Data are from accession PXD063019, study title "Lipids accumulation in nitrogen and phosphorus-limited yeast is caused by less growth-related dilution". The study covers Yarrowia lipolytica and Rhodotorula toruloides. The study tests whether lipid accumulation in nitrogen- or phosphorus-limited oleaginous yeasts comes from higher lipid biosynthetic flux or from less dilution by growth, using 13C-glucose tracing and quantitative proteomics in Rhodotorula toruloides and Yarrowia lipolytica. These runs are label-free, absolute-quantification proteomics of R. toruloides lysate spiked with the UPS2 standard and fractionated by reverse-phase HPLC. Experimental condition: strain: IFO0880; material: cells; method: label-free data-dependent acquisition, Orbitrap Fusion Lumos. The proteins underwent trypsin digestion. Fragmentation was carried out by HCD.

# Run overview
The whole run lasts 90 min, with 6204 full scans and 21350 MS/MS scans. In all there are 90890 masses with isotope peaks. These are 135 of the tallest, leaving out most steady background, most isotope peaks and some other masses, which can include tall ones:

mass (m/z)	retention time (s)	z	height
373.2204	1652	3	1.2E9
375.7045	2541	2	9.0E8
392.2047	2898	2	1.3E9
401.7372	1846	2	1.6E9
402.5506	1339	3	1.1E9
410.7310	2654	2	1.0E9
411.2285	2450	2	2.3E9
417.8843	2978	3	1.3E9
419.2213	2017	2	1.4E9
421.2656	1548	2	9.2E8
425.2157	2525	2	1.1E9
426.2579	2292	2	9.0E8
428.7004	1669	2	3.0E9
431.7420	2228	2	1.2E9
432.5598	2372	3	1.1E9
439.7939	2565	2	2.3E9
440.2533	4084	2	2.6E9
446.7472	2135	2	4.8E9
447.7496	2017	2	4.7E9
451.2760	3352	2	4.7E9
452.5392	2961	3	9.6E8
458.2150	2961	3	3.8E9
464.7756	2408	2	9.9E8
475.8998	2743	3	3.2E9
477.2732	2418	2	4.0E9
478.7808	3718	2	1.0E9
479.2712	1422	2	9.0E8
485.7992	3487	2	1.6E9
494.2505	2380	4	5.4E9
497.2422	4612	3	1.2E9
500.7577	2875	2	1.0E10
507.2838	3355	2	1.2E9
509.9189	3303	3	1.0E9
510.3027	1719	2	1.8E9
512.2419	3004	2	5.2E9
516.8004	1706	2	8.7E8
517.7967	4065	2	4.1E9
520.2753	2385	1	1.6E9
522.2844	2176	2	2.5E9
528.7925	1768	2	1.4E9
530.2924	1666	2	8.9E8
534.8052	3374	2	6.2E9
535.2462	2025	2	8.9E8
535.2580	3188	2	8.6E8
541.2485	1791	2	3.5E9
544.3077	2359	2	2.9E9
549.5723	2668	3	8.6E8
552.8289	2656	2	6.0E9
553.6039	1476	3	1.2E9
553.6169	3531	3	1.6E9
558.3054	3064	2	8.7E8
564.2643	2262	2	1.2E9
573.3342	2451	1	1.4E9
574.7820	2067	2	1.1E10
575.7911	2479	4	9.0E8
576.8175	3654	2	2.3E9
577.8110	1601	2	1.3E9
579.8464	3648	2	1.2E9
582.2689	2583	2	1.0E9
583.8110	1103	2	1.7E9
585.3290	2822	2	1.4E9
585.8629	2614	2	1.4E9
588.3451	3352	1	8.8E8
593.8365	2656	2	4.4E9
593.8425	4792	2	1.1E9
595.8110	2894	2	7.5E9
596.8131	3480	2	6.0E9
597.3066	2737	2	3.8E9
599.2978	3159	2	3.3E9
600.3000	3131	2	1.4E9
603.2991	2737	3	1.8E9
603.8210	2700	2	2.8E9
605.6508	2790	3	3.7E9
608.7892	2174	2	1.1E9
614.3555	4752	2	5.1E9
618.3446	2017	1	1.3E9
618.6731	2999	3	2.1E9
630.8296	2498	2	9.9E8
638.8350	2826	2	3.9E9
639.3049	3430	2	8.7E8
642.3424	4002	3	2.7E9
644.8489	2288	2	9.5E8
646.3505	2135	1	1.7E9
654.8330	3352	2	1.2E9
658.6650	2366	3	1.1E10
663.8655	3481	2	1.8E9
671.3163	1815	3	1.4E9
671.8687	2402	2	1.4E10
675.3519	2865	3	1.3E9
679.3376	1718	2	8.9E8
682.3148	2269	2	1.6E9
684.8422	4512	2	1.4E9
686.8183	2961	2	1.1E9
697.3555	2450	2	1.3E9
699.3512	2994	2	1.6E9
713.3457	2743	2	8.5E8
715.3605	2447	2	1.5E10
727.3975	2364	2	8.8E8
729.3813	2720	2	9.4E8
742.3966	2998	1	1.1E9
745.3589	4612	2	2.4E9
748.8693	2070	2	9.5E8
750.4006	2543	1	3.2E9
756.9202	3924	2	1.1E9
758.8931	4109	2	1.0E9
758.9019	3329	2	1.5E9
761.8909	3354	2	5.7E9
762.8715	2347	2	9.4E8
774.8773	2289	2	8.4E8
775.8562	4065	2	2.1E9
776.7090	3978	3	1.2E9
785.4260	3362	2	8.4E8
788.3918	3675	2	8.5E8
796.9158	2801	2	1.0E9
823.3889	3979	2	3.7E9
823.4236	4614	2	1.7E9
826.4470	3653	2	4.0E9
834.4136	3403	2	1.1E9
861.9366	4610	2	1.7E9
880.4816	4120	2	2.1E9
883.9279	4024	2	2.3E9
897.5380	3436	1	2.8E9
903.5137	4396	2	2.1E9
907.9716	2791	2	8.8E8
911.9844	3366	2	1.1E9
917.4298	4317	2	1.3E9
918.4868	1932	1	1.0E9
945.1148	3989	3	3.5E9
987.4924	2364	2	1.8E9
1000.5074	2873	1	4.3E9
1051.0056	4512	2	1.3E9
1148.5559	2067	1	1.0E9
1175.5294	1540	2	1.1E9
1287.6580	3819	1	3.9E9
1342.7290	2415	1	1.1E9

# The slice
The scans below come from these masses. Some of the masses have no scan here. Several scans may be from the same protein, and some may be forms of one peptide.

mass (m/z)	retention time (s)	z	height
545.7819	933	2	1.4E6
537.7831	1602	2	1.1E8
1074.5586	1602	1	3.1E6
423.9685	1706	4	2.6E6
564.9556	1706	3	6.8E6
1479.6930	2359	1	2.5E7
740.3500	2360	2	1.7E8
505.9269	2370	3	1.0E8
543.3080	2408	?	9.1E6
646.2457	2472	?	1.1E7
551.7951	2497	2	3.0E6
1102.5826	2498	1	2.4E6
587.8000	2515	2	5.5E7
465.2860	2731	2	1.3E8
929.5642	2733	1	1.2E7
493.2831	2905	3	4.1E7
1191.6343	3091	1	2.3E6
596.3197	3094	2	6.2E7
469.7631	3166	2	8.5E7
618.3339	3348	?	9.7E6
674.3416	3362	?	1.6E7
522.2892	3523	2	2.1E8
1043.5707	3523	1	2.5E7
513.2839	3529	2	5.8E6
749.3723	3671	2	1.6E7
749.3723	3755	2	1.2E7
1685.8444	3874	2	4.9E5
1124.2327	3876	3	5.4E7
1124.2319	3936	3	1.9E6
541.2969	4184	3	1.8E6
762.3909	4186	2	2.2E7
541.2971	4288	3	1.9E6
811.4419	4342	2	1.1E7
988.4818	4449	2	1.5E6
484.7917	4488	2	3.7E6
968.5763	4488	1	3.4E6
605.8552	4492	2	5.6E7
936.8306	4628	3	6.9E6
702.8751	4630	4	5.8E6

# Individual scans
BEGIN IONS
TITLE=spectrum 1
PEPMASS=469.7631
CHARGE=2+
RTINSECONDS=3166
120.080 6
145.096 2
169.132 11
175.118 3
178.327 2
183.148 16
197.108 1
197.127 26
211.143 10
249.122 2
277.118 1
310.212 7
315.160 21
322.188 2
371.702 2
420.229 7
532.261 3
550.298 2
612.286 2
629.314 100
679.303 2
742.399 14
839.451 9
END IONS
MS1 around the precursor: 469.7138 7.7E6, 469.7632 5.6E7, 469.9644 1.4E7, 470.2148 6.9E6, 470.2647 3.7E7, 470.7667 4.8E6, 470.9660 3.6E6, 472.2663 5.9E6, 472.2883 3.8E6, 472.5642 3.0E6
Possible identities:
1) VPIPGWNR	near certain, 99%
Protein: Phospholipid-transporting ATPase (AAT19DRAFT_15426, A0A2T0A784)
Identified fragments: a2+ at 169.132 | y1+ at 175.118 | int PI-CO at 183.148 | b2+ at 197.127 | int PI at 211.143 | b3+ at 310.212 | y5++ at 315.160 | y6++ at 371.702 | y7++ at 420.229 | y4+ at 532.261 | y5-NH3+ at 612.286 | y5+ at 629.314 | y6+ at 742.399 | y7+ at 839.451

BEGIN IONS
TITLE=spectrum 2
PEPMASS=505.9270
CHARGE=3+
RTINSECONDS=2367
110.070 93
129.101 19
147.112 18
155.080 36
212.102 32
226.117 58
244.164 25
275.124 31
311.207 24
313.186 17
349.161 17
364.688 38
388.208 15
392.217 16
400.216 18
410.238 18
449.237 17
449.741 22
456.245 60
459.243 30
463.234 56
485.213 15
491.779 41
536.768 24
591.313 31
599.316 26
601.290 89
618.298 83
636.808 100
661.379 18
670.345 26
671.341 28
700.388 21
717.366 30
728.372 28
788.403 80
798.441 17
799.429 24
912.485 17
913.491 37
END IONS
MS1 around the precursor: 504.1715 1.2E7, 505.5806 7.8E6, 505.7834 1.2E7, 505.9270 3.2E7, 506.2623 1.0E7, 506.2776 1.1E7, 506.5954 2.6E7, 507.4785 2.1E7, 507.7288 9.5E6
Possible identities:
1) RFQADVAHFEAPK	near certain, 99%
Protein: RNA helicase (FGENESH: predicted gene_15.40, A0A0K3CPJ3)
Identified fragments: immonium H at 110.070 | y1-H2O+ at 129.101 | y1+ at 147.112 | y2+ at 244.164 | y6++ at 364.688 | y8++ at 449.741 | b8++ at 463.234 | int AHFE at 485.213 | b9++ at 536.768 | y5+ at 591.313 | b10++ at 601.290 | b5+ at 618.298 | b11++ at 636.808 | b6+ at 717.366 | y6+ at 728.372 | b7+ at 788.403

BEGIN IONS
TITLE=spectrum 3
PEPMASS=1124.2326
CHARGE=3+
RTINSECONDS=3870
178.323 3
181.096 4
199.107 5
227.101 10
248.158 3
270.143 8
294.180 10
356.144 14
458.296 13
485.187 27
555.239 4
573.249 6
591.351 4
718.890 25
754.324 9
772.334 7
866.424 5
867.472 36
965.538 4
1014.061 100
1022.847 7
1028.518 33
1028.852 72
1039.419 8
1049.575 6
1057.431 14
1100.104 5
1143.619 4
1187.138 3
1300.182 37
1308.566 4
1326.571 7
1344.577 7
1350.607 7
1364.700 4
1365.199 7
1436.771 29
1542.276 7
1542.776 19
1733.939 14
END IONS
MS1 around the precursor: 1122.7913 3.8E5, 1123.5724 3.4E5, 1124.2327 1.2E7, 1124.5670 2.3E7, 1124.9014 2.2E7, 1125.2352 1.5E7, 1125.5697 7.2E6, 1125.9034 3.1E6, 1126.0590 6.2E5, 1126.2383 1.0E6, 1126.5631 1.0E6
Possible identities:
1) STVPEEEPESSTAPPVPTVPLTGHEATTAPLTK	very likely, 90%
Protein: Phospholipid-transporting ATPase (AAT19DRAFT_15426, A0A2T0A784)
Identified fragments: int PT-H2O at 181.096 | int PT at 199.107 | int PE at 227.101 | y2+ at 248.158 | b3-H2O+ at 270.143 | int PPV at 294.180 | int PEE at 356.144 | y4+ at 458.296 | int PEEE at 485.187 | int PESSTA at 573.249 | int PPVPTV at 591.351 | y14++ at 718.890 | b7-H2O+ at 754.324 | b7+ at 772.334 | y17++ at 867.472 | y19++ at 965.538 | y20++ at 1014.061 | y30+++ at 1028.518 | y30+++ M+1 at 1028.852 | y21++ at 1049.575 | y22++ at 1100.104 | y23++ at 1143.619 | y24++ at 1187.138 | y26++ at 1300.182 | b13-H2O+ at 1326.571 | b13+ at 1344.577 | y27++ at 1364.700 | y27++ M+1 at 1365.199 | y14+ at 1436.771 | y30++ at 1542.276 | y30++ M+1 at 1542.776 | y17+ at 1733.939

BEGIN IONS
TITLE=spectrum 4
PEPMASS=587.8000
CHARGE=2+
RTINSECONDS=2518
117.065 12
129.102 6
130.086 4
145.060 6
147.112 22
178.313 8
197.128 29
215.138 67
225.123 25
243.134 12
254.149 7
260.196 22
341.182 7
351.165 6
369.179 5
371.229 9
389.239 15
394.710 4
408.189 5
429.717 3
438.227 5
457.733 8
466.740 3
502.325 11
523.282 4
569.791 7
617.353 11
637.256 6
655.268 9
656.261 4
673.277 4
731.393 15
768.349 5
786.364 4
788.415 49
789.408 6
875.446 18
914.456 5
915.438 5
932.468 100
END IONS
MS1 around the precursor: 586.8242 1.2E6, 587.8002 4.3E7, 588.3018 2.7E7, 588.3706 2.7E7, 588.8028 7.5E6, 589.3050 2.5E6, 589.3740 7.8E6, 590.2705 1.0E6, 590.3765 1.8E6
Possible identities:
1) ELGSGNDIELK	near certain, 99%
Protein: histidine--tRNA ligase (AAT19DRAFT_8575, A0A2T0AHM0)
Identified fragments: int GS-CO at 117.065 | y1-H2O+ at 129.102 | y1-NH3+ at 130.086 | int GS at 145.060 | y1+ at 147.112 | a2+ at 215.138 | b2-H2O+ at 225.123 | b2+ at 243.134 | y2+ at 260.196 | b4-H2O+ at 369.179 | y3-H2O+ at 371.229 | y3+ at 389.239 | y7++ at 394.710 | y8-NH3++ at 429.717 | y8++ at 438.227 | y9-H2O++ at 457.733 | y9++ at 466.740 | y4+ at 502.325 | y10++ at 523.282 | y5+ at 617.353 | b7-H2O+ at 655.268 | b7-NH3+ at 656.261 | b7+ at 673.277 | y6+ at 731.393 | b8-H2O+ at 768.349 | b8+ at 786.364 | y7+ at 788.415 | y8+ at 875.446 | y9-H2O+ at 914.456 | y9-NH3+ at 915.438 | y9+ at 932.468

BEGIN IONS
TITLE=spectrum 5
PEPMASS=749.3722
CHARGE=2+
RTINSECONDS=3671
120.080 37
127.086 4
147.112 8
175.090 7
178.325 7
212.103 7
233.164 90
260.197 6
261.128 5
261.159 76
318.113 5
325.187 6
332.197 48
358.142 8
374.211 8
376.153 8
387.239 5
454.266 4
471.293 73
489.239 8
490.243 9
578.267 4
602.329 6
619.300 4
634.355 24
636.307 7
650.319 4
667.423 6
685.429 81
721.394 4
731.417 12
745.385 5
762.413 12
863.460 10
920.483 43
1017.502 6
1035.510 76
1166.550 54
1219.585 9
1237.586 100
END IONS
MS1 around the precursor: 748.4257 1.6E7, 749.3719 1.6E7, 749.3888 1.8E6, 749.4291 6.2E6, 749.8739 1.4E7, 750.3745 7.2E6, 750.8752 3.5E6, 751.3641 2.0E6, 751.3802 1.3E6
Possible identities:
1) FLAMN(+0.98)GTQYPNIK	near certain, 99%
Protein: histidine--tRNA ligase (AAT19DRAFT_8575, A0A2T0AHM0)
Identified fragments: immonium F at 120.080 | y1+ at 147.112 | int PN at 212.103 | a2+ at 233.164 | y2+ at 260.197 | b2+ at 261.159 | int AMN(+0.98) at 318.113 | int PNI at 325.187 | b3+ at 332.197 | y4-NH3+ at 454.266 | y4+ at 471.293 | b5+ at 578.267 | y11++ at 619.300 | y5+ at 634.355 | y6-NH3+ at 745.385 | y6+ at 762.413 | y7+ at 863.460 | y8+ at 920.483 | y9-H2O+ at 1017.502 | y9+ at 1035.510 | y10+ at 1166.550 | y11-H2O+ at 1219.585 | y11+ at 1237.586

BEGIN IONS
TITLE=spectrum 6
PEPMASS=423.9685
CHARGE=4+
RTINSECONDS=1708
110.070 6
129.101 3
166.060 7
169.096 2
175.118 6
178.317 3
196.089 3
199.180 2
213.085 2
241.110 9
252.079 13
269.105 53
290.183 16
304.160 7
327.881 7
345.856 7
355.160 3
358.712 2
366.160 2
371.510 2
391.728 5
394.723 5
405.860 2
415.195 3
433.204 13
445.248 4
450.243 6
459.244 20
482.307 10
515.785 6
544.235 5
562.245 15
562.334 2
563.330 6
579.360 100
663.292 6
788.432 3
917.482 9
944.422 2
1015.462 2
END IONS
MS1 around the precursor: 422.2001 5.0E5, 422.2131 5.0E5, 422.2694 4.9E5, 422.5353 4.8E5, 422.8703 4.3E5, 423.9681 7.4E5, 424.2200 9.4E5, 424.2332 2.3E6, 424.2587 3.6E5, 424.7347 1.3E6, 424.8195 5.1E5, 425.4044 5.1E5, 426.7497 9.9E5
Possible identities:
1) KPSHLPAGELTEEER	near certain, 99%
Protein: Galactose mutarotase-like domain-containing protein (AAT19DRAFT_14480, A0A2T0A7Z5)
Identified fragments: immonium H at 110.070 | y1+ at 175.118 | y2+ at 304.160 | int PAGE at 355.160 | b8++ at 394.723 | y3-H2O+ at 415.195 | y3+ at 433.204 | b4+ at 450.243 | b9++ at 459.244 | b10++ at 515.785 | y4-H2O+ at 544.235 | y4+ at 562.245 | b5+ at 563.330 | y5+ at 663.292 | b8+ at 788.432 | b9+ at 917.482 | y8-H2O+ at 944.422 | y9-H2O+ at 1015.462

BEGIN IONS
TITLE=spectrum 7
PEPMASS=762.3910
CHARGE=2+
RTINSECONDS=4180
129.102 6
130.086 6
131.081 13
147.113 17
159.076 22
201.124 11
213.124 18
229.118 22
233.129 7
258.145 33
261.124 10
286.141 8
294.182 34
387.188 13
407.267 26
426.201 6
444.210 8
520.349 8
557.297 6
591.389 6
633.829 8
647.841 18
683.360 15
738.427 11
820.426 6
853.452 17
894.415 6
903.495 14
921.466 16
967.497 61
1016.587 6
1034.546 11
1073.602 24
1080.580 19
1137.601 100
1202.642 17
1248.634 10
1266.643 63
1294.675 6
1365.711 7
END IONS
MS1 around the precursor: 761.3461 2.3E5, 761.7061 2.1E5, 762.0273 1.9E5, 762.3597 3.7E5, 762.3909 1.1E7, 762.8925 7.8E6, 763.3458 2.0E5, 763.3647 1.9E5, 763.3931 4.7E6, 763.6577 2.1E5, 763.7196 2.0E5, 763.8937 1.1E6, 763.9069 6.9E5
Possible identities:
1) SAVEGLNDM(+15.99)ALLFK	near certain, 99%
Protein: histidine--tRNA ligase (AAT19DRAFT_8575, A0A2T0AHM0)
Identified fragments: y1-H2O+ at 129.102 | y1-NH3+ at 130.086 | a2+ at 131.081 | y1+ at 147.113 | b2+ at 159.076 | int VE-CO at 201.124 | int VE at 229.118 | b3+ at 258.145 | int VEG at 286.141 | y2+ at 294.182 | b4+ at 387.188 | y3+ at 407.267 | b5-H2O+ at 426.201 | b5+ at 444.210 | y4+ at 520.349 | b6+ at 557.297 | y5+ at 591.389 | y11++ at 633.829 | y12++ at 683.360 | y6+ at 738.427 | y7+ at 853.452 | y8-CH4SO+ at 903.495 | y8+ at 967.497 | y9-CH4SO+ at 1016.587 | y10-CH4SO+ at 1073.602 | y9+ at 1080.580 | y10+ at 1137.601 | y11-CH4SO+ at 1202.642 | y11-H2O+ at 1248.634 | y11+ at 1266.643 | y12+ at 1365.711

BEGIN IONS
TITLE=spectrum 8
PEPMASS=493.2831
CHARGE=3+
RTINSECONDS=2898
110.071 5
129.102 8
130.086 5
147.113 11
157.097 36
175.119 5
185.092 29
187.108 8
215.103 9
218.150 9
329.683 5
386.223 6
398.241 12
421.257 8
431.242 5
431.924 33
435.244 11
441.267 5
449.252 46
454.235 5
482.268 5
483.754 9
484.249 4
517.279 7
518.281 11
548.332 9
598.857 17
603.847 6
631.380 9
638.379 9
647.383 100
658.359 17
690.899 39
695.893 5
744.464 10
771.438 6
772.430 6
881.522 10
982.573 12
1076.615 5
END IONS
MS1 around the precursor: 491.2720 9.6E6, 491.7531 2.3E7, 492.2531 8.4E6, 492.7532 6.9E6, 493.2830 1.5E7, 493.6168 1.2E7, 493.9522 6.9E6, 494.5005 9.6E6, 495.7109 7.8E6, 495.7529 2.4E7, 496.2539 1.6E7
Possible identities:
1) PSPTLTHLQTALAK	near certain, 99%
Protein: GTP cyclohydrolase 1 type 2/Nif3 (AAT19DRAFT_10662, A0A2S9ZZE5)
Identified fragments: immonium H at 110.071 | y1-H2O+ at 129.102 | y1-NH3+ at 130.086 | y1+ at 147.113 | a2+ at 157.097 | b2+ at 185.092 | y2+ at 218.150 | y12+++ at 431.924 | y8++ at 441.267 | y10++ at 548.332 | y11++ at 598.857 | y6+ at 631.380 | y12-H2O++ at 638.379 | y12++ at 647.383 | y13++ at 690.899 | y7+ at 744.464 | y8+ at 881.522 | y9+ at 982.573

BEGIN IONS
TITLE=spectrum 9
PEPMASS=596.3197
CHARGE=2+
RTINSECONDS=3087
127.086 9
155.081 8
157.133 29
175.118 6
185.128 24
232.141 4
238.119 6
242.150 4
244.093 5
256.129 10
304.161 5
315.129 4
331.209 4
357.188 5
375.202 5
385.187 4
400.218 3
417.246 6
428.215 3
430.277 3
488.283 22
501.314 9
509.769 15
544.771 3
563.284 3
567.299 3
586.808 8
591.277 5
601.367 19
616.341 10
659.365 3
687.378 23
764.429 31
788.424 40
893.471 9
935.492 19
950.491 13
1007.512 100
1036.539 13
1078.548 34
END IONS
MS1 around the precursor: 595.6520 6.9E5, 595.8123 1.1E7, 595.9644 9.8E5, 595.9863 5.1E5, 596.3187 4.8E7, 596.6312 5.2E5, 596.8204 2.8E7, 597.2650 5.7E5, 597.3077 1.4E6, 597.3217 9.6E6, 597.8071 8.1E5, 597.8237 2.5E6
Possible identities:
1) LAGGEYIALER	near certain, 99%
Protein: FGENESH: predicted gene_8.50 protein (FGENESH: predicted gene_8.50, A0A0K3CF58)
Identified fragments: a2+ at 157.133 | y1+ at 175.118 | b2+ at 185.128 | b3+ at 242.150 | int GGE at 244.093 | y2+ at 304.161 | int AGGE at 315.129 | y3-NH3+ at 400.218 | y3+ at 417.246 | b5+ at 428.215 | y4+ at 488.283 | a6+ at 563.284 | b6+ at 591.277 | y5+ at 601.367 | y6+ at 764.429 | y7+ at 893.471 | y8+ at 950.491 | y9+ at 1007.512 | y10+ at 1078.548
Probable second peptide in the scan: GPTFTADAVVGR/2 at m/z 595.81, with b2+ at 155.081 | y2+ at 232.141 | b3+ at 256.129 | y3+ at 331.209 | y4+ at 430.277 | y5+ at 501.314 | y6+ at 616.341 | y7+ at 687.378 | y8+ at 788.424 | y9+ at 935.492 | y10+ at 1036.539

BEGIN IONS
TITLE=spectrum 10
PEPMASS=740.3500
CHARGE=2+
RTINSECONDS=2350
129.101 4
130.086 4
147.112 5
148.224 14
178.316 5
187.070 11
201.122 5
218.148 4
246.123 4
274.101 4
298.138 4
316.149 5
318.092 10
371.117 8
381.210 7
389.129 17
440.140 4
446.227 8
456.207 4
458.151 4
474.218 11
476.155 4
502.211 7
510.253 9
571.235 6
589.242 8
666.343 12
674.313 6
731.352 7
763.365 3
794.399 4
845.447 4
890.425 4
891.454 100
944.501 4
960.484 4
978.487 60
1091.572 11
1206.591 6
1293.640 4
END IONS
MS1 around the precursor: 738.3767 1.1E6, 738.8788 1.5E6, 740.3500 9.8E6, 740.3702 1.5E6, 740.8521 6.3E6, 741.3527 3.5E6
Possible identities:
1) ADSDLSPQGVEYAK	near certain, 99%
Protein: FGENESH: predicted gene_8.50 protein (FGENESH: predicted gene_8.50, A0A0K3CF58)
Identified fragments: y1-H2O+ at 129.101 | y1-NH3+ at 130.086 | y1+ at 147.112 | b2+ at 187.070 | y2-NH3+ at 201.122 | y2+ at 218.148 | b3+ at 274.101 | int SDL-H2O at 298.138 | int SDL at 316.149 | int DSD at 318.092 | b4-H2O+ at 371.117 | y3+ at 381.210 | b4+ at 389.129 | y8++ at 446.227 | a5+ at 474.218 | b5+ at 502.211 | y4+ at 510.253 | b6-H2O+ at 571.235 | b6+ at 589.242 | y6+ at 666.343 | int PQGVEY at 674.313 | y7+ at 794.399 | y8+ at 891.454 | y9+ at 978.487 | y10+ at 1091.572 | y11+ at 1206.591

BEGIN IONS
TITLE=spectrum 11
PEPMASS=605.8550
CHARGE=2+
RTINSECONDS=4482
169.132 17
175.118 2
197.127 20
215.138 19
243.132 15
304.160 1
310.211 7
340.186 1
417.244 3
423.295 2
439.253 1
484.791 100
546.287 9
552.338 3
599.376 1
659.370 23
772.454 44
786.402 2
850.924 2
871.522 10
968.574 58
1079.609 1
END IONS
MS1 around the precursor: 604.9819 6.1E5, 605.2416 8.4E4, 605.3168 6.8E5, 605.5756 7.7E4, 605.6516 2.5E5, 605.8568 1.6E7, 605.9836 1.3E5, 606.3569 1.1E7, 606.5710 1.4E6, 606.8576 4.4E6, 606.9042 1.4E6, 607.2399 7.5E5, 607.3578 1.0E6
Possible identities:
1) LEPVILELER	near certain, 99%
Protein: FGENESH: predicted gene_8.50 protein (FGENESH: predicted gene_8.50, A0A0K3CF58)
Identified fragments: int PV-CO at 169.132 | y1+ at 175.118 | int PV at 197.127 | a2+ at 215.138 | b2+ at 243.132 | y2+ at 304.160 | int PVI at 310.211 | b3+ at 340.186 | y3+ at 417.244 | int PVIL at 423.295 | b4+ at 439.253 | y8++ at 484.791 | y4+ at 546.287 | b5+ at 552.338 | y5+ at 659.370 | y6+ at 772.454 | y7+ at 871.522 | y8+ at 968.574 | y9-H2O+ at 1079.609

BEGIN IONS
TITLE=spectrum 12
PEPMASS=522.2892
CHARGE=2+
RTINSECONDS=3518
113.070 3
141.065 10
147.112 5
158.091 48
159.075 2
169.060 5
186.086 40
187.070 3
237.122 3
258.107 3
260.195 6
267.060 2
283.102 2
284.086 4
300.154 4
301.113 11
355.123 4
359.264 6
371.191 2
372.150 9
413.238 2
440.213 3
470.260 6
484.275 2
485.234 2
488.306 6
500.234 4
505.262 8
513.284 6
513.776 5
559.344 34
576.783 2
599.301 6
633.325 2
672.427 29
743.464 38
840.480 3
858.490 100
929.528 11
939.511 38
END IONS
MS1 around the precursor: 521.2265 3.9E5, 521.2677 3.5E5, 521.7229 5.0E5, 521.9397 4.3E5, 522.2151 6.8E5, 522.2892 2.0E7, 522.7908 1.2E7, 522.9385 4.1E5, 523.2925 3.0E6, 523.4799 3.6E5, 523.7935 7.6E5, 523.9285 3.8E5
Possible identities:
1) NADALAEVLK	near certain, 99%
Protein: BY PROTMAP: gi|647401714|emb|CDR48069.1| RHTO0S16e00606g1_1 [Rhodosporidium toruloides] (FGENESH: predicted gene_9.131, A0A0K3CGU6)
Identified fragments: y1+ at 147.112 | a2+ at 158.091 | int AD-CO at 159.075 | b2-NH3+ at 169.060 | b2+ at 186.086 | int AD at 187.070 | int ADA at 258.107 | y2+ at 260.195 | b3-H2O+ at 283.102 | b3-NH3+ at 284.086 | int DAL at 300.154 | b3+ at 301.113 | b4-NH3+ at 355.123 | y3+ at 359.264 | int ADAL at 371.191 | b4+ at 372.150 | int LAEV at 413.238 | b5+ at 485.234 | y4+ at 488.306 | precursor-H2O++ at 513.284 | precursor-NH3++ at 513.776 | y5+ at 559.344 | y6+ at 672.427 | y7+ at 743.464 | y8-H2O+ at 840.480 | y8+ at 858.490 | y9+ at 929.528

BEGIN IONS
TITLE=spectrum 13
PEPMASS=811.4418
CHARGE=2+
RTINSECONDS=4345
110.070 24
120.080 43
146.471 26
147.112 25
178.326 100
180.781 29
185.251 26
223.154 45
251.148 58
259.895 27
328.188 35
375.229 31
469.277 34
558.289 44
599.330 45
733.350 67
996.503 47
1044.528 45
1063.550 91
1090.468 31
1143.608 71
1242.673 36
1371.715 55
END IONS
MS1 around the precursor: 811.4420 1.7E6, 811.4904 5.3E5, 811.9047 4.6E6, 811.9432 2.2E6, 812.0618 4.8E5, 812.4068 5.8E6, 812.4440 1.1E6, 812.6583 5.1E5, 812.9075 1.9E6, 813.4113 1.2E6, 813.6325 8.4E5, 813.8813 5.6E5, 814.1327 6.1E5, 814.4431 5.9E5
Possible identities:
1) HIEVGDGLDVLVVEK	very likely, 90%
Protein: RHTO0S12e05578g1_1 (RHTO0S_12e05578g, A0A061B9C9)
Identified fragments: immonium H at 110.070 | y1+ at 147.112 | a2+ at 223.154 | b2+ at 251.148 | y3+ at 375.229 | y11+ at 1143.608 | y12+ at 1242.673 | y13+ at 1371.715

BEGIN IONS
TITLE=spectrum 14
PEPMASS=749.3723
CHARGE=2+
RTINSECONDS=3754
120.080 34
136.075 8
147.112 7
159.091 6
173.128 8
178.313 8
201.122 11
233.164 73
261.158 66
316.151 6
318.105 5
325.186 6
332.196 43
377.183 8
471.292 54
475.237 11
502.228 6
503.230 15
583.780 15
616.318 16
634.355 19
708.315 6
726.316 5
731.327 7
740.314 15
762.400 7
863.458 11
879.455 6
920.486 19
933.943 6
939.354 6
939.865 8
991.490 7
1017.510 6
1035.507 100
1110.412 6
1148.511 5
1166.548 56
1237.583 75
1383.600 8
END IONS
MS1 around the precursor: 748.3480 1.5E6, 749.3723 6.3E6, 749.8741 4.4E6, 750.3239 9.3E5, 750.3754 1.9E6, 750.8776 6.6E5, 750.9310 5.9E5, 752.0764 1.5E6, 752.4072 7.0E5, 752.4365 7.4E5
The same precursor as scan 5. The peaks in common include scan 5's y1+, y4+, y5+, y7+, y8+, y9+, y10+ and y11+.
Possible identities:
1) FLAMN(+0.98)GTQYPNIK	near certain, 99%
Protein: histidine--tRNA ligase (AAT19DRAFT_8575, A0A2T0AHM0)
Identified fragments: immonium F at 120.080 | immonium Y at 136.075 | y1+ at 147.112 | a2+ at 233.164 | b2+ at 261.158 | int PNI at 325.186 | b3+ at 332.196 | y4+ at 471.292 | y10++ at 583.780 | y5+ at 634.355 | y7+ at 863.458 | y8+ at 920.486 | y9+ at 1035.507 | y10+ at 1166.548 | y11+ at 1237.583

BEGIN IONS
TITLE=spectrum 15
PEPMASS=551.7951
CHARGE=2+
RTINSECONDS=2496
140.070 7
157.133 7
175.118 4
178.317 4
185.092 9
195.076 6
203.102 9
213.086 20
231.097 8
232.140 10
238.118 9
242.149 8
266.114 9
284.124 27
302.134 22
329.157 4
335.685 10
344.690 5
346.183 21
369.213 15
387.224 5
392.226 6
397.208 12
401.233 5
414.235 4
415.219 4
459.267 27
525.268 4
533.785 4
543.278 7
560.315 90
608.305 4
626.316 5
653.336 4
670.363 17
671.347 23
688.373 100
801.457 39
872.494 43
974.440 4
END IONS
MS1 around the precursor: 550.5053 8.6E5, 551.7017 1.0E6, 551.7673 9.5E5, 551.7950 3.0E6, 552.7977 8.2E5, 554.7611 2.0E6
Possible identities:
1) AITQETINGR	very likely, 95%
Identified fragments: a2+ at 157.133 | y1+ at 175.118 | y2+ at 232.140 | y3-NH3+ at 329.157 | y3+ at 346.183 | b4-NH3+ at 397.208 | b4+ at 414.235 | y4+ at 459.267 | b5-H2O+ at 525.268 | b5+ at 543.278 | y5+ at 560.315 | b6-H2O+ at 626.316 | y6-H2O+ at 671.347

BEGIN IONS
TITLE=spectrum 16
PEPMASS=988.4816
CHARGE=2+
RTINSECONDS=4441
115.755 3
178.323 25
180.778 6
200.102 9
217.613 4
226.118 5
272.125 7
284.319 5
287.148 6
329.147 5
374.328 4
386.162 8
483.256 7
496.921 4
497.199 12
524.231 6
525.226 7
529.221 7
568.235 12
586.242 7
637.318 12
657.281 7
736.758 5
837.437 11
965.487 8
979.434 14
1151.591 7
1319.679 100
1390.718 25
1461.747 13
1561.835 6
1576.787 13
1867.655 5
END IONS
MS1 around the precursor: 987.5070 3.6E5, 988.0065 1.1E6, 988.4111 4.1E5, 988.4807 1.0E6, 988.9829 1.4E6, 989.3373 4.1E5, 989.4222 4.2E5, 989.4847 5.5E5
Possible identities:
1) EAAQDAAPASVQSILFDDK	near certain, 99%
Protein: BY PROTMAP: gi|472583233|gb|EMS20876.1| RAN protein binding protein [Rhodosporidium toruloides NP11] gi|647402642|emb|CDR48855.1| RHTO0S21e00298g1_1 [Rhodosporidium toruloides] (FGENESH: predicted gene_9.103, A0A0K3CNZ3)
Identified fragments: int AQ at 200.102 | b3+ at 272.125 | int PASVQ at 483.256 | b5-H2O+ at 497.199 | y4+ at 524.231 | b6-H2O+ at 568.235 | b6+ at 586.242 | y5+ at 637.318 | b7+ at 657.281 | y7+ at 837.437 | y8+ at 965.487 | y10+ at 1151.591 | y12+ at 1319.679 | y13+ at 1390.718 | y14+ at 1461.747 | y15+ at 1576.787

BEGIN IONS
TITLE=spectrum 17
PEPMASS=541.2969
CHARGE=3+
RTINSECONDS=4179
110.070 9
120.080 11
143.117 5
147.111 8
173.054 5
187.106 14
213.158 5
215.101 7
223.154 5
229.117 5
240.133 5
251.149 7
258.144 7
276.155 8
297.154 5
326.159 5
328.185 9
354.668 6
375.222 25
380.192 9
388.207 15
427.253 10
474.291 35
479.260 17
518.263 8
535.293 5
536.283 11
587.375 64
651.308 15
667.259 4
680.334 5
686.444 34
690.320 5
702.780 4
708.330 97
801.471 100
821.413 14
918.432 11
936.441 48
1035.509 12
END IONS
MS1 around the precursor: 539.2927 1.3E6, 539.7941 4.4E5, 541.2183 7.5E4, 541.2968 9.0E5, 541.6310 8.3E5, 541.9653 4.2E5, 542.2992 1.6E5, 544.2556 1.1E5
Same neutral mass as scan 13, at another charge, but 3 min earlier. The peaks in common include scan 13's b2+, y1+ and y3+.
Possible identities:
1) HIEVGDGLDVLVVEK	near certain, 99%
Protein: RHTO0S12e05578g1_1 (RHTO0S_12e05578g, A0A061B9C9)
Identified fragments: immonium H at 110.070 | y1+ at 147.111 | int GD at 173.054 | int DV-CO at 187.106 | int VL at 213.158 | int DV at 215.101 | a2+ at 223.154 | int EV at 229.117 | b4++ at 240.133 | b2+ at 251.149 | y2-H2O+ at 258.144 | y2+ at 276.155 | b6++ at 326.159 | int LDV at 328.185 | b7++ at 354.668 | y3+ at 375.222 | b3+ at 380.192 | int DVLV at 427.253 | y4+ at 474.291 | b4+ at 479.260 | b10++ at 518.263 | precursor-H2O+++ at 535.293 | b5+ at 536.283 | y5+ at 587.375 | b6+ at 651.308 | a7+ at 680.334 | y6+ at 686.444 | b7-H2O+ at 690.320 | b7+ at 708.330 | y7+ at 801.471 | b8+ at 821.413 | b9-H2O+ at 918.432 | b9+ at 936.441 | b10+ at 1035.509

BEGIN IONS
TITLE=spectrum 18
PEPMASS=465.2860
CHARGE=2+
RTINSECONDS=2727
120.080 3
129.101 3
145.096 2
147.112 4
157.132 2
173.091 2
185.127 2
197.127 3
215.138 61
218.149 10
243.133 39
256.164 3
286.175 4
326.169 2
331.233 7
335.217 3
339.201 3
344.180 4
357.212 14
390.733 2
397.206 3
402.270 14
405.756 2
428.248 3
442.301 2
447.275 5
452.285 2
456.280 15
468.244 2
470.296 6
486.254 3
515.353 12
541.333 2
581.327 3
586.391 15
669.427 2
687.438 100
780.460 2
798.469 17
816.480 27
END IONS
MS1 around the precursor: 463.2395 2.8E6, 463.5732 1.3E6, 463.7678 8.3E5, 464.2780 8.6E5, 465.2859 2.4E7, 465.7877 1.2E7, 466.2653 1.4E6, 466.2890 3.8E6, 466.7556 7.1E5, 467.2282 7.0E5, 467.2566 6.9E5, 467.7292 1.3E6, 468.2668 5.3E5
Possible identities:
1) LETAIAIAK	near certain, 99%
Protein: Phospholipid-transporting ATPase (AAT19DRAFT_15426, A0A2T0A784)
Identified fragments: y1-H2O+ at 129.101 | int TA-CO at 145.096 | y1+ at 147.112 | int AI-CO at 157.132 | int TA at 173.091 | int AI at 185.127 | a2+ at 215.138 | y2+ at 218.149 | b2+ at 243.133 | int AIA at 256.164 | int TAI at 286.175 | b3-H2O+ at 326.169 | y3+ at 331.233 | y7-H2O++ at 335.217 | b3+ at 344.180 | int TAIA at 357.212 | b4-H2O+ at 397.206 | y4+ at 402.270 | precursor-H2O++ at 456.280 | y5+ at 515.353 | b6-H2O+ at 581.327 | y6+ at 586.391 | y7-H2O+ at 669.427 | y7+ at 687.438 | y8-H2O+ at 798.469 | y8+ at 816.480

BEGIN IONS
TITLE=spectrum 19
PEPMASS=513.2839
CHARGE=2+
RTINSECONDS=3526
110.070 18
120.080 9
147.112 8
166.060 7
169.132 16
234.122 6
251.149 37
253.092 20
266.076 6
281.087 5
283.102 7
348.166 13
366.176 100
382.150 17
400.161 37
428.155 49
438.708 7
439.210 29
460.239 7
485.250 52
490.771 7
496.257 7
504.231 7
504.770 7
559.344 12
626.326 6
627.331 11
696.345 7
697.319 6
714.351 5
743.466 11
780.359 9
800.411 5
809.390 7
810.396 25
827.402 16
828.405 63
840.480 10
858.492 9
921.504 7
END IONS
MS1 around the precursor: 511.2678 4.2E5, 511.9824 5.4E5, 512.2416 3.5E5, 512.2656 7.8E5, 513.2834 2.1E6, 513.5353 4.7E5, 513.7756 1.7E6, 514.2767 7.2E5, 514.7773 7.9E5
Possible identities:
1) NAD(-18.01)ALAEVLK	long shot, 30%
Protein: BY PROTMAP: gi|647401714|emb|CDR48069.1| RHTO0S16e00606g1_1 [Rhodosporidium toruloides] (FGENESH: predicted gene_9.131, A0A0K3CGU6), if the peptide is right
Identified fragments: y1+ at 147.112 | b3-NH3+ at 266.076 | b3+ at 283.102 | precursor-NH3++ at 504.770 | y5+ at 559.344 | y7+ at 743.466 | y8+ at 840.480

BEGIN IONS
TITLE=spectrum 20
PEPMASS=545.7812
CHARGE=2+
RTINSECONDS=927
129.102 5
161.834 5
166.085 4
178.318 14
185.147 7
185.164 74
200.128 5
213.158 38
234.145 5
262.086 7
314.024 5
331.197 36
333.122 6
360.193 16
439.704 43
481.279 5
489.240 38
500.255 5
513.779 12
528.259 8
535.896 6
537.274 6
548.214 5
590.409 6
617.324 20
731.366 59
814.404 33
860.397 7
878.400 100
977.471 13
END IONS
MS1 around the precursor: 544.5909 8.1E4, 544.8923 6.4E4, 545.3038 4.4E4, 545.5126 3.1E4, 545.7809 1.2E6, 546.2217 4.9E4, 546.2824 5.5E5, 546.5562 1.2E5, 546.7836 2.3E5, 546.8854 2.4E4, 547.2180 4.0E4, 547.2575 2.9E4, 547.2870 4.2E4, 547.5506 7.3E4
Possible identities:
1) IVM(+15.99)NAGGTPSK	near certain, 99%
Protein: Phospholipid-transporting ATPase (AAT19DRAFT_15426, A0A2T0A784)
Identified fragments: y1-H2O+ at 129.102 | a2+ at 185.164 | b2+ at 213.158 | y2+ at 234.145 | int M(+15.99)N at 262.086 | y3+ at 331.197 | int M(+15.99)NA at 333.122 | b3+ at 360.193 | y9++ at 439.704 | b5-CH4SO+ at 481.279 | y10++ at 489.240 | precursor-CH4SO++ at 513.779 | y7+ at 617.324 | y8+ at 731.366 | y9-CH4SO+ at 814.404 | y9-H2O+ at 860.397 | y9+ at 878.400 | y10+ at 977.471

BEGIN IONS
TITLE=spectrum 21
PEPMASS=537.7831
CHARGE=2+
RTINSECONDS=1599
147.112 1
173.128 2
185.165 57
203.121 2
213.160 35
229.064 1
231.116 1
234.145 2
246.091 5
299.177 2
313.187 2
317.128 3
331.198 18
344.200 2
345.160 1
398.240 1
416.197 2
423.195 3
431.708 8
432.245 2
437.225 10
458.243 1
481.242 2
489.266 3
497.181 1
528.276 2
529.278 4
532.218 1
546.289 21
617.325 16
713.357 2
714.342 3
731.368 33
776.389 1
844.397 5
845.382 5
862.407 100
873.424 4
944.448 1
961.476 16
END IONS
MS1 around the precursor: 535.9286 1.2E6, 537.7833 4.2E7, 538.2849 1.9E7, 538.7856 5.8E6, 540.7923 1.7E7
Compared with scan 20, this peptide measures about 16.00 Da lighter. The peaks in common include that scan's b2+, y2+, y3+, y7+ and y8+. Moved by the same mass, divided by the ion's charge: that scan's b3+ to 344.200, y9+ to 862.407, y9++ to 431.708, y10+ to 961.476, y10++ to 481.242.
Possible identities:
1) IVMNAGGTPSK	near certain, 99%
Protein: Phospholipid-transporting ATPase (AAT19DRAFT_15426, A0A2T0A784)
Identified fragments: y1+ at 147.112 | a2+ at 185.165 | int VM-CO at 203.121 | b2+ at 213.160 | int VM at 231.116 | y2+ at 234.145 | int MN at 246.091 | y3-H2O+ at 313.187 | int MNA at 317.128 | y3+ at 331.198 | b3+ at 344.200 | int VMN at 345.160 | int VMNA at 416.197 | y9-NH3++ at 423.195 | y9++ at 431.708 | y4+ at 432.245 | b4+ at 458.243 | y10++ at 481.242 | y5+ at 489.266 | y6-H2O+ at 528.276 | b5+ at 529.278 | y6+ at 546.289 | y7+ at 617.325 | y8-H2O+ at 713.357 | y8-NH3+ at 714.342 | y8+ at 731.368 | y9-H2O+ at 844.397 | y9-NH3+ at 845.382 | y9+ at 862.407 | y10-NH3+ at 944.448 | y10+ at 961.476

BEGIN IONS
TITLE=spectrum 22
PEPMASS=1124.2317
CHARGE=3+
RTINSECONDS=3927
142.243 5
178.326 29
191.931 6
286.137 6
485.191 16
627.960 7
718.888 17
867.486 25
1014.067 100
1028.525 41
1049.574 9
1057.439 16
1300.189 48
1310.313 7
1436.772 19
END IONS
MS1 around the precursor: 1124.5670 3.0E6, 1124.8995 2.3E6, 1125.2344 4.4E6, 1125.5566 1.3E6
The same precursor as scan 3. Recurring here: scan 3's y14+, y14++, y17++, y20++, y21++, y26++ and y30+++.
Possible identities:
1) STVPEEEPESSTAPPVPTVPLTGHEATTAPLTK	toss-up, 60%
Protein: Phospholipid-transporting ATPase (AAT19DRAFT_15426, A0A2T0A784), if the peptide is right
Identified fragments: int PEEE at 485.191 | y14++ at 718.888 | y17++ at 867.486 | y20++ at 1014.067 | y30+++ at 1028.525 | y21++ at 1049.574 | y26++ at 1300.189 | y14+ at 1436.772

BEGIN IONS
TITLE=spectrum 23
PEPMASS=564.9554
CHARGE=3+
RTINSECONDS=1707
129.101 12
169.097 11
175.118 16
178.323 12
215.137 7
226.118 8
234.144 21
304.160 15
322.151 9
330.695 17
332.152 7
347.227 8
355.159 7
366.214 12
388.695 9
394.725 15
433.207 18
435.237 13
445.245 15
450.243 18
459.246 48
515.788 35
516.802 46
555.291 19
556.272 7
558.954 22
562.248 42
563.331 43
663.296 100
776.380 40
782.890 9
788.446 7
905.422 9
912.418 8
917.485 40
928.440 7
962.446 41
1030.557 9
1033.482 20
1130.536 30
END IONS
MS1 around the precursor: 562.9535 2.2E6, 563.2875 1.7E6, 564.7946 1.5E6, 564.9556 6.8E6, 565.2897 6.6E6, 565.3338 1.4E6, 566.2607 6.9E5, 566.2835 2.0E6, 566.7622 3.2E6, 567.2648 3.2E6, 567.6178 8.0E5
The same neutral mass as scan 6, in a different charge state and at about the same time. Recurring here: scan 6's b9+, b9++, b10++, y1+, y2+, y3+, y4+ and y5+.
Possible identities:
1) KPSHLPAGELTEEER	near certain, 99%
Protein: Galactose mutarotase-like domain-containing protein (AAT19DRAFT_14480, A0A2T0A7Z5)
Identified fragments: int PA at 169.097 | y1+ at 175.118 | int PAG at 226.118 | y2+ at 304.160 | int PSH at 322.151 | b6++ at 330.695 | y5++ at 332.152 | int PAGE at 355.159 | b7++ at 366.214 | y6++ at 388.695 | b8++ at 394.725 | y3+ at 433.207 | int PSHL at 435.237 | b4+ at 450.243 | b9++ at 459.246 | b10++ at 515.788 | precursor-H2O+++ at 558.954 | y4+ at 562.248 | b5+ at 563.331 | y5+ at 663.296 | y6+ at 776.380 | y14++ at 782.890 | b8+ at 788.446 | y7+ at 905.422 | b9+ at 917.485 | y8+ at 962.446 | y9+ at 1033.482 | y10+ at 1130.536

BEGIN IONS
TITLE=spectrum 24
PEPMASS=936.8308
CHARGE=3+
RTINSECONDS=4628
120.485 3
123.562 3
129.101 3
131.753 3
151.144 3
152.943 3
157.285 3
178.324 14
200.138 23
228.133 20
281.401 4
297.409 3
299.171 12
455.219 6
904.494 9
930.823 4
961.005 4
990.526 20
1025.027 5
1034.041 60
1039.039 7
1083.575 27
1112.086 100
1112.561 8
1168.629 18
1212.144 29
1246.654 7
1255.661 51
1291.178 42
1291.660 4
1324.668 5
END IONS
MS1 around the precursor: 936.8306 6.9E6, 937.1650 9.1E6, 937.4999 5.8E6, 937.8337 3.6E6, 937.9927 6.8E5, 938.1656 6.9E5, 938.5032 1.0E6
Possible identities:
1) NLASSLGVSGDLGTLVHDQSIRDNVLK	very likely, 90%
Protein: FGENESH: predicted gene_8.50 protein (FGENESH: predicted gene_8.50, A0A0K3CF58)
Identified fragments: y1-H2O+ at 129.101 | a2+ at 200.138 | b2+ at 228.133 | b3+ at 299.171 | b5-H2O+ at 455.219 | y16++ at 904.494 | precursor-H2O+++ at 930.823 | y18++ at 990.526 | y19-H2O++ at 1025.027 | y19++ at 1034.041 | y20++ at 1083.575 | y21++ at 1112.086 | y22++ at 1168.629 | y23++ at 1212.144 | y24-H2O++ at 1246.654 | y24++ at 1255.661 | y25++ at 1291.178

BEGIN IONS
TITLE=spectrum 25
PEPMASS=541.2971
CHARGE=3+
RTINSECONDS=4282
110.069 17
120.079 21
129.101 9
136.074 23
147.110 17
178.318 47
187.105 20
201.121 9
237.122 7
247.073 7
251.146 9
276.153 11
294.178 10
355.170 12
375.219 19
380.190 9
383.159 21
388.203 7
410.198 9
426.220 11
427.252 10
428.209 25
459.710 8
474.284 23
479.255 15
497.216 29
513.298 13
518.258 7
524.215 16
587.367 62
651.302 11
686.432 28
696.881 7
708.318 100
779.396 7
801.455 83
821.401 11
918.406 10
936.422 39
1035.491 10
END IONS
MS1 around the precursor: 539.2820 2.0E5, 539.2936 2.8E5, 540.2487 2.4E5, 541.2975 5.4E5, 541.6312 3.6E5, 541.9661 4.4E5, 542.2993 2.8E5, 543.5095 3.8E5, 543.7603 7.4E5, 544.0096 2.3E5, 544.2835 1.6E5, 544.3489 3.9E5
The same precursor as scan 17, but 2 min later. The peaks in common include scan 17's b10++, y1+, y2+, y3+, y4+, y5+, y6+ and y7+.
Possible identities:
1) HIEVGDGLDVLVVEK	near certain, 99%
Protein: RHTO0S12e05578g1_1 (RHTO0S_12e05578g, A0A061B9C9)
Identified fragments: immonium H at 110.069 | y1-H2O+ at 129.101 | y1+ at 147.110 | b2+ at 251.146 | y2+ at 276.153 | y3+ at 375.219 | b3+ at 380.190 | b9-H2O++ at 459.710 | y4+ at 474.284 | b4+ at 479.255 | b10++ at 518.258 | y5+ at 587.367 | b6+ at 651.302 | y6+ at 686.432 | b7+ at 708.318 | y7+ at 801.455 | b8+ at 821.401 | b9-H2O+ at 918.406 | b9+ at 936.422 | b10+ at 1035.491

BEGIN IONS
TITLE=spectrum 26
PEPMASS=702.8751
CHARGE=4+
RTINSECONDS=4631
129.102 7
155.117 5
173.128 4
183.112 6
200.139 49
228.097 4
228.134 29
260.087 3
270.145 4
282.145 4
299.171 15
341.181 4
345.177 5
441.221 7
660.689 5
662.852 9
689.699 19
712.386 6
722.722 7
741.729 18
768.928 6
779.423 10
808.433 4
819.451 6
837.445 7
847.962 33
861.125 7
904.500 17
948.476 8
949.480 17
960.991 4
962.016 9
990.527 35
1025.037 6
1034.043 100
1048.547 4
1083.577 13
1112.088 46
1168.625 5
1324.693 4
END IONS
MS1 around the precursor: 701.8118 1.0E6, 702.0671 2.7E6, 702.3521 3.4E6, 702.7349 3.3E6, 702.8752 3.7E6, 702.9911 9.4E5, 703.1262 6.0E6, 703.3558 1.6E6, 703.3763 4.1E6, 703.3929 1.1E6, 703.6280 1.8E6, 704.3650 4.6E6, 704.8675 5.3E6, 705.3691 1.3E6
Same neutral mass as scan 24, in a different charge state and at about the same time. The peaks in common include scan 24's b2+, b3+, y16++, y18++, y19++, y20++, y21++ and y22++.
Possible identities:
1) NLASSLGVSGDLGTLVHDQSIRDNVLK	near certain, 99%
Protein: FGENESH: predicted gene_8.50 protein (FGENESH: predicted gene_8.50, A0A0K3CF58)
Identified fragments: y1-H2O+ at 129.102 | a2+ at 200.139 | b2+ at 228.134 | int SGD at 260.087 | b3-NH3+ at 282.145 | b3+ at 299.171 | int SSLG at 345.177 | y18+++ at 660.689 | y11++ at 662.852 | y19+++ at 689.699 | y12++ at 712.386 | y20+++ at 722.722 | y21+++ at 741.729 | y13++ at 768.928 | y22+++ at 779.423 | y23+++ at 808.433 | y14++ at 819.451 | y24+++ at 837.445 | y15++ at 847.962 | y25+++ at 861.125 | y16++ at 904.500 | y17++ at 962.016 | y18++ at 990.527 | y19-H2O++ at 1025.037 | y19++ at 1034.043 | y20++ at 1083.577 | y21++ at 1112.088 | y22++ at 1168.625 | y11+ at 1324.693

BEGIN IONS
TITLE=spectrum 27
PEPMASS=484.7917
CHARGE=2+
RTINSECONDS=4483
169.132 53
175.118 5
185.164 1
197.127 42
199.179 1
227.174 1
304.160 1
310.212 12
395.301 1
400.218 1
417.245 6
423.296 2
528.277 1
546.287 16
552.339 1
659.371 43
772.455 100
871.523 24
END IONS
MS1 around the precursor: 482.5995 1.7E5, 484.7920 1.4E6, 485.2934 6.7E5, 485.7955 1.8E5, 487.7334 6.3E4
Relative to scan 11, the neutral mass is about 242.13 Da lighter. Recurring here: scan 11's y1+, y2+, y3+, y4+, y5+, y6+ and y7+. Moved by the same mass: that scan's b4+ to 197.127 (b2+ here), b5+ to 310.212 (b3+ here).
Possible identities:
1) PVILELER	near certain, 99%
Protein: FGENESH: predicted gene_8.50 protein (FGENESH: predicted gene_8.50, A0A0K3CF58)
Identified fragments: a2+ at 169.132 | y1+ at 175.118 | b2+ at 197.127 | int IL-CO at 199.179 | int IL at 227.174 | y2+ at 304.160 | b3+ at 310.212 | a4+ at 395.301 | y3-NH3+ at 400.218 | y3+ at 417.245 | b4+ at 423.296 | y4-H2O+ at 528.277 | y4+ at 546.287 | b5+ at 552.339 | y5+ at 659.371 | y6+ at 772.455 | y7+ at 871.523

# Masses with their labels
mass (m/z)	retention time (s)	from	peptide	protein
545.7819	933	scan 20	IVM(+15.99)NAGGTPSK	Phospholipid-transporting ATPase (A0A2T0A784)
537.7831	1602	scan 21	IVMNAGGTPSK	Phospholipid-transporting ATPase (A0A2T0A784)
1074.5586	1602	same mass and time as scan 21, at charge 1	IVMNAGGTPSK	Phospholipid-transporting ATPase (A0A2T0A784)
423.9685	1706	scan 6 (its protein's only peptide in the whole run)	KPSHLPAGELTEEER	Galactose mutarotase-like domain-containing protein (A0A2T0A7Z5) (rests on one peptide)
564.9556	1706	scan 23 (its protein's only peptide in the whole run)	KPSHLPAGELTEEER	Galactose mutarotase-like domain-containing protein (A0A2T0A7Z5) (rests on one peptide)
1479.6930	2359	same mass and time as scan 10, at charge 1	ADSDLSPQGVEYAK	FGENESH: predicted gene_8.50 protein (A0A0K3CF58)
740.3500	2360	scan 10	ADSDLSPQGVEYAK	FGENESH: predicted gene_8.50 protein (A0A0K3CF58)
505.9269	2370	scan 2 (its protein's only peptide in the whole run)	RFQADVAHFEAPK	RNA helicase (A0A0K3CPJ3) (rests on one peptide)
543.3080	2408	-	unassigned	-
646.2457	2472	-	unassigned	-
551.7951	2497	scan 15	AITQETINGR	-
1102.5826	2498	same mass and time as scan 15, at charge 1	AITQETINGR	-
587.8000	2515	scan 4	ELGSGNDIELK	histidine--tRNA ligase (A0A2T0AHM0)
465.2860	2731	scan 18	LETAIAIAK	Phospholipid-transporting ATPase (A0A2T0A784)
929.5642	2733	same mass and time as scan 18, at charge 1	LETAIAIAK	Phospholipid-transporting ATPase (A0A2T0A784)
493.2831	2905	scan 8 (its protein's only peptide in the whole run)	PSPTLTHLQTALAK	GTP cyclohydrolase 1 type 2/Nif3 (A0A2S9ZZE5) (rests on one peptide)
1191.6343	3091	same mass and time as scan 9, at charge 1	LAGGEYIALER	FGENESH: predicted gene_8.50 protein (A0A0K3CF58)
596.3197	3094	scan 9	LAGGEYIALER	FGENESH: predicted gene_8.50 protein (A0A0K3CF58)
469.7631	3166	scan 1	VPIPGWNR	Phospholipid-transporting ATPase (A0A2T0A784)
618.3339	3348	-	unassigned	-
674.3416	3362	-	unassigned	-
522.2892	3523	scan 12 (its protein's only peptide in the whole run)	NADALAEVLK	BY PROTMAP: gi|647401714|emb|CDR48069.1| RHTO0S16e00606g1_1 [Rhodosporidium toruloides] (A0A0K3CGU6) (rests on one peptide)
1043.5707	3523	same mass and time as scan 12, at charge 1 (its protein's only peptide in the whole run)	NADALAEVLK	BY PROTMAP: gi|647401714|emb|CDR48069.1| RHTO0S16e00606g1_1 [Rhodosporidium toruloides] (A0A0K3CGU6) (rests on one peptide)
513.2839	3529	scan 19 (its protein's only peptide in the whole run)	NAD(-18.01)ALAEVLK (only a guess)	BY PROTMAP: gi|647401714|emb|CDR48069.1| RHTO0S16e00606g1_1 [Rhodosporidium toruloides] (A0A0K3CGU6), if the peptide is right (rests on one peptide)
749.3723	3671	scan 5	FLAMN(+0.98)GTQYPNIK	histidine--tRNA ligase (A0A2T0AHM0)
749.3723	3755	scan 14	FLAMN(+0.98)GTQYPNIK	histidine--tRNA ligase (A0A2T0AHM0)
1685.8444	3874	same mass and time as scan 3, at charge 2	STVPEEEPESSTAPPVPTVPLTGHEATTAPLTK	Phospholipid-transporting ATPase (A0A2T0A784)
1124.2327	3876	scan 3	STVPEEEPESSTAPPVPTVPLTGHEATTAPLTK	Phospholipid-transporting ATPase (A0A2T0A784)
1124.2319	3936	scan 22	STVPEEEPESSTAPPVPTVPLTGHEATTAPLTK (uncertain)	Phospholipid-transporting ATPase (A0A2T0A784), if the peptide is right
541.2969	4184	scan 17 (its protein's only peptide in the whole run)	HIEVGDGLDVLVVEK	RHTO0S12e05578g1_1 (A0A061B9C9) (rests on one peptide)
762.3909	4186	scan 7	SAVEGLNDM(+15.99)ALLFK	histidine--tRNA ligase (A0A2T0AHM0)
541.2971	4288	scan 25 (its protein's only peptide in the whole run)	HIEVGDGLDVLVVEK	RHTO0S12e05578g1_1 (A0A061B9C9) (rests on one peptide)
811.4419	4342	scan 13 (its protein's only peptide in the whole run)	HIEVGDGLDVLVVEK	RHTO0S12e05578g1_1 (A0A061B9C9) (rests on one peptide)
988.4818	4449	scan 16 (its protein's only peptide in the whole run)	EAAQDAAPASVQSILFDDK	BY PROTMAP: gi|472583233|gb|EMS20876.1| RAN protein binding protein [Rhodosporidium toruloides NP11] gi|647402642|emb|CDR48855.1| RHTO0S21e00298g1_1 [Rhodosporidium toruloides] (A0A0K3CNZ3) (rests on one peptide)
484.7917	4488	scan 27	PVILELER	FGENESH: predicted gene_8.50 protein (A0A0K3CF58)
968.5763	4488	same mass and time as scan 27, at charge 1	PVILELER	FGENESH: predicted gene_8.50 protein (A0A0K3CF58)
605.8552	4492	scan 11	LEPVILELER	FGENESH: predicted gene_8.50 protein (A0A0K3CF58)
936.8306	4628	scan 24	NLASSLGVSGDLGTLVHDQSIRDNVLK	FGENESH: predicted gene_8.50 protein (A0A0K3CF58)
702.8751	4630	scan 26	NLASSLGVSGDLGTLVHDQSIRDNVLK	FGENESH: predicted gene_8.50 protein (A0A0K3CF58)

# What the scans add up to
- Scans 1, 3, 18, 20 and 21: 4 peptides of Phospholipid-transporting ATPase (AAT19DRAFT_15426, A0A2T0A784). These scans cover residues 60-67, 536-546, 990-998 and 1597-1629 of its 1638 residues. Scan 22 may belong here too.
- Scans 4, 5, 7 and 14: 3 peptides of histidine--tRNA ligase (AAT19DRAFT_8575, A0A2T0AHM0). These scans cover residues 171-183, 329-342 and 557-567 of its 582 residues.
- Scans 9, 10, 11, 24, 26 and 27: 5 peptides of FGENESH: predicted gene_8.50 protein (FGENESH: predicted gene_8.50, A0A0K3CF58). These scans cover residues 647-657, 677-703, 1395-1408 and 1516-1525 of its 1583 residues.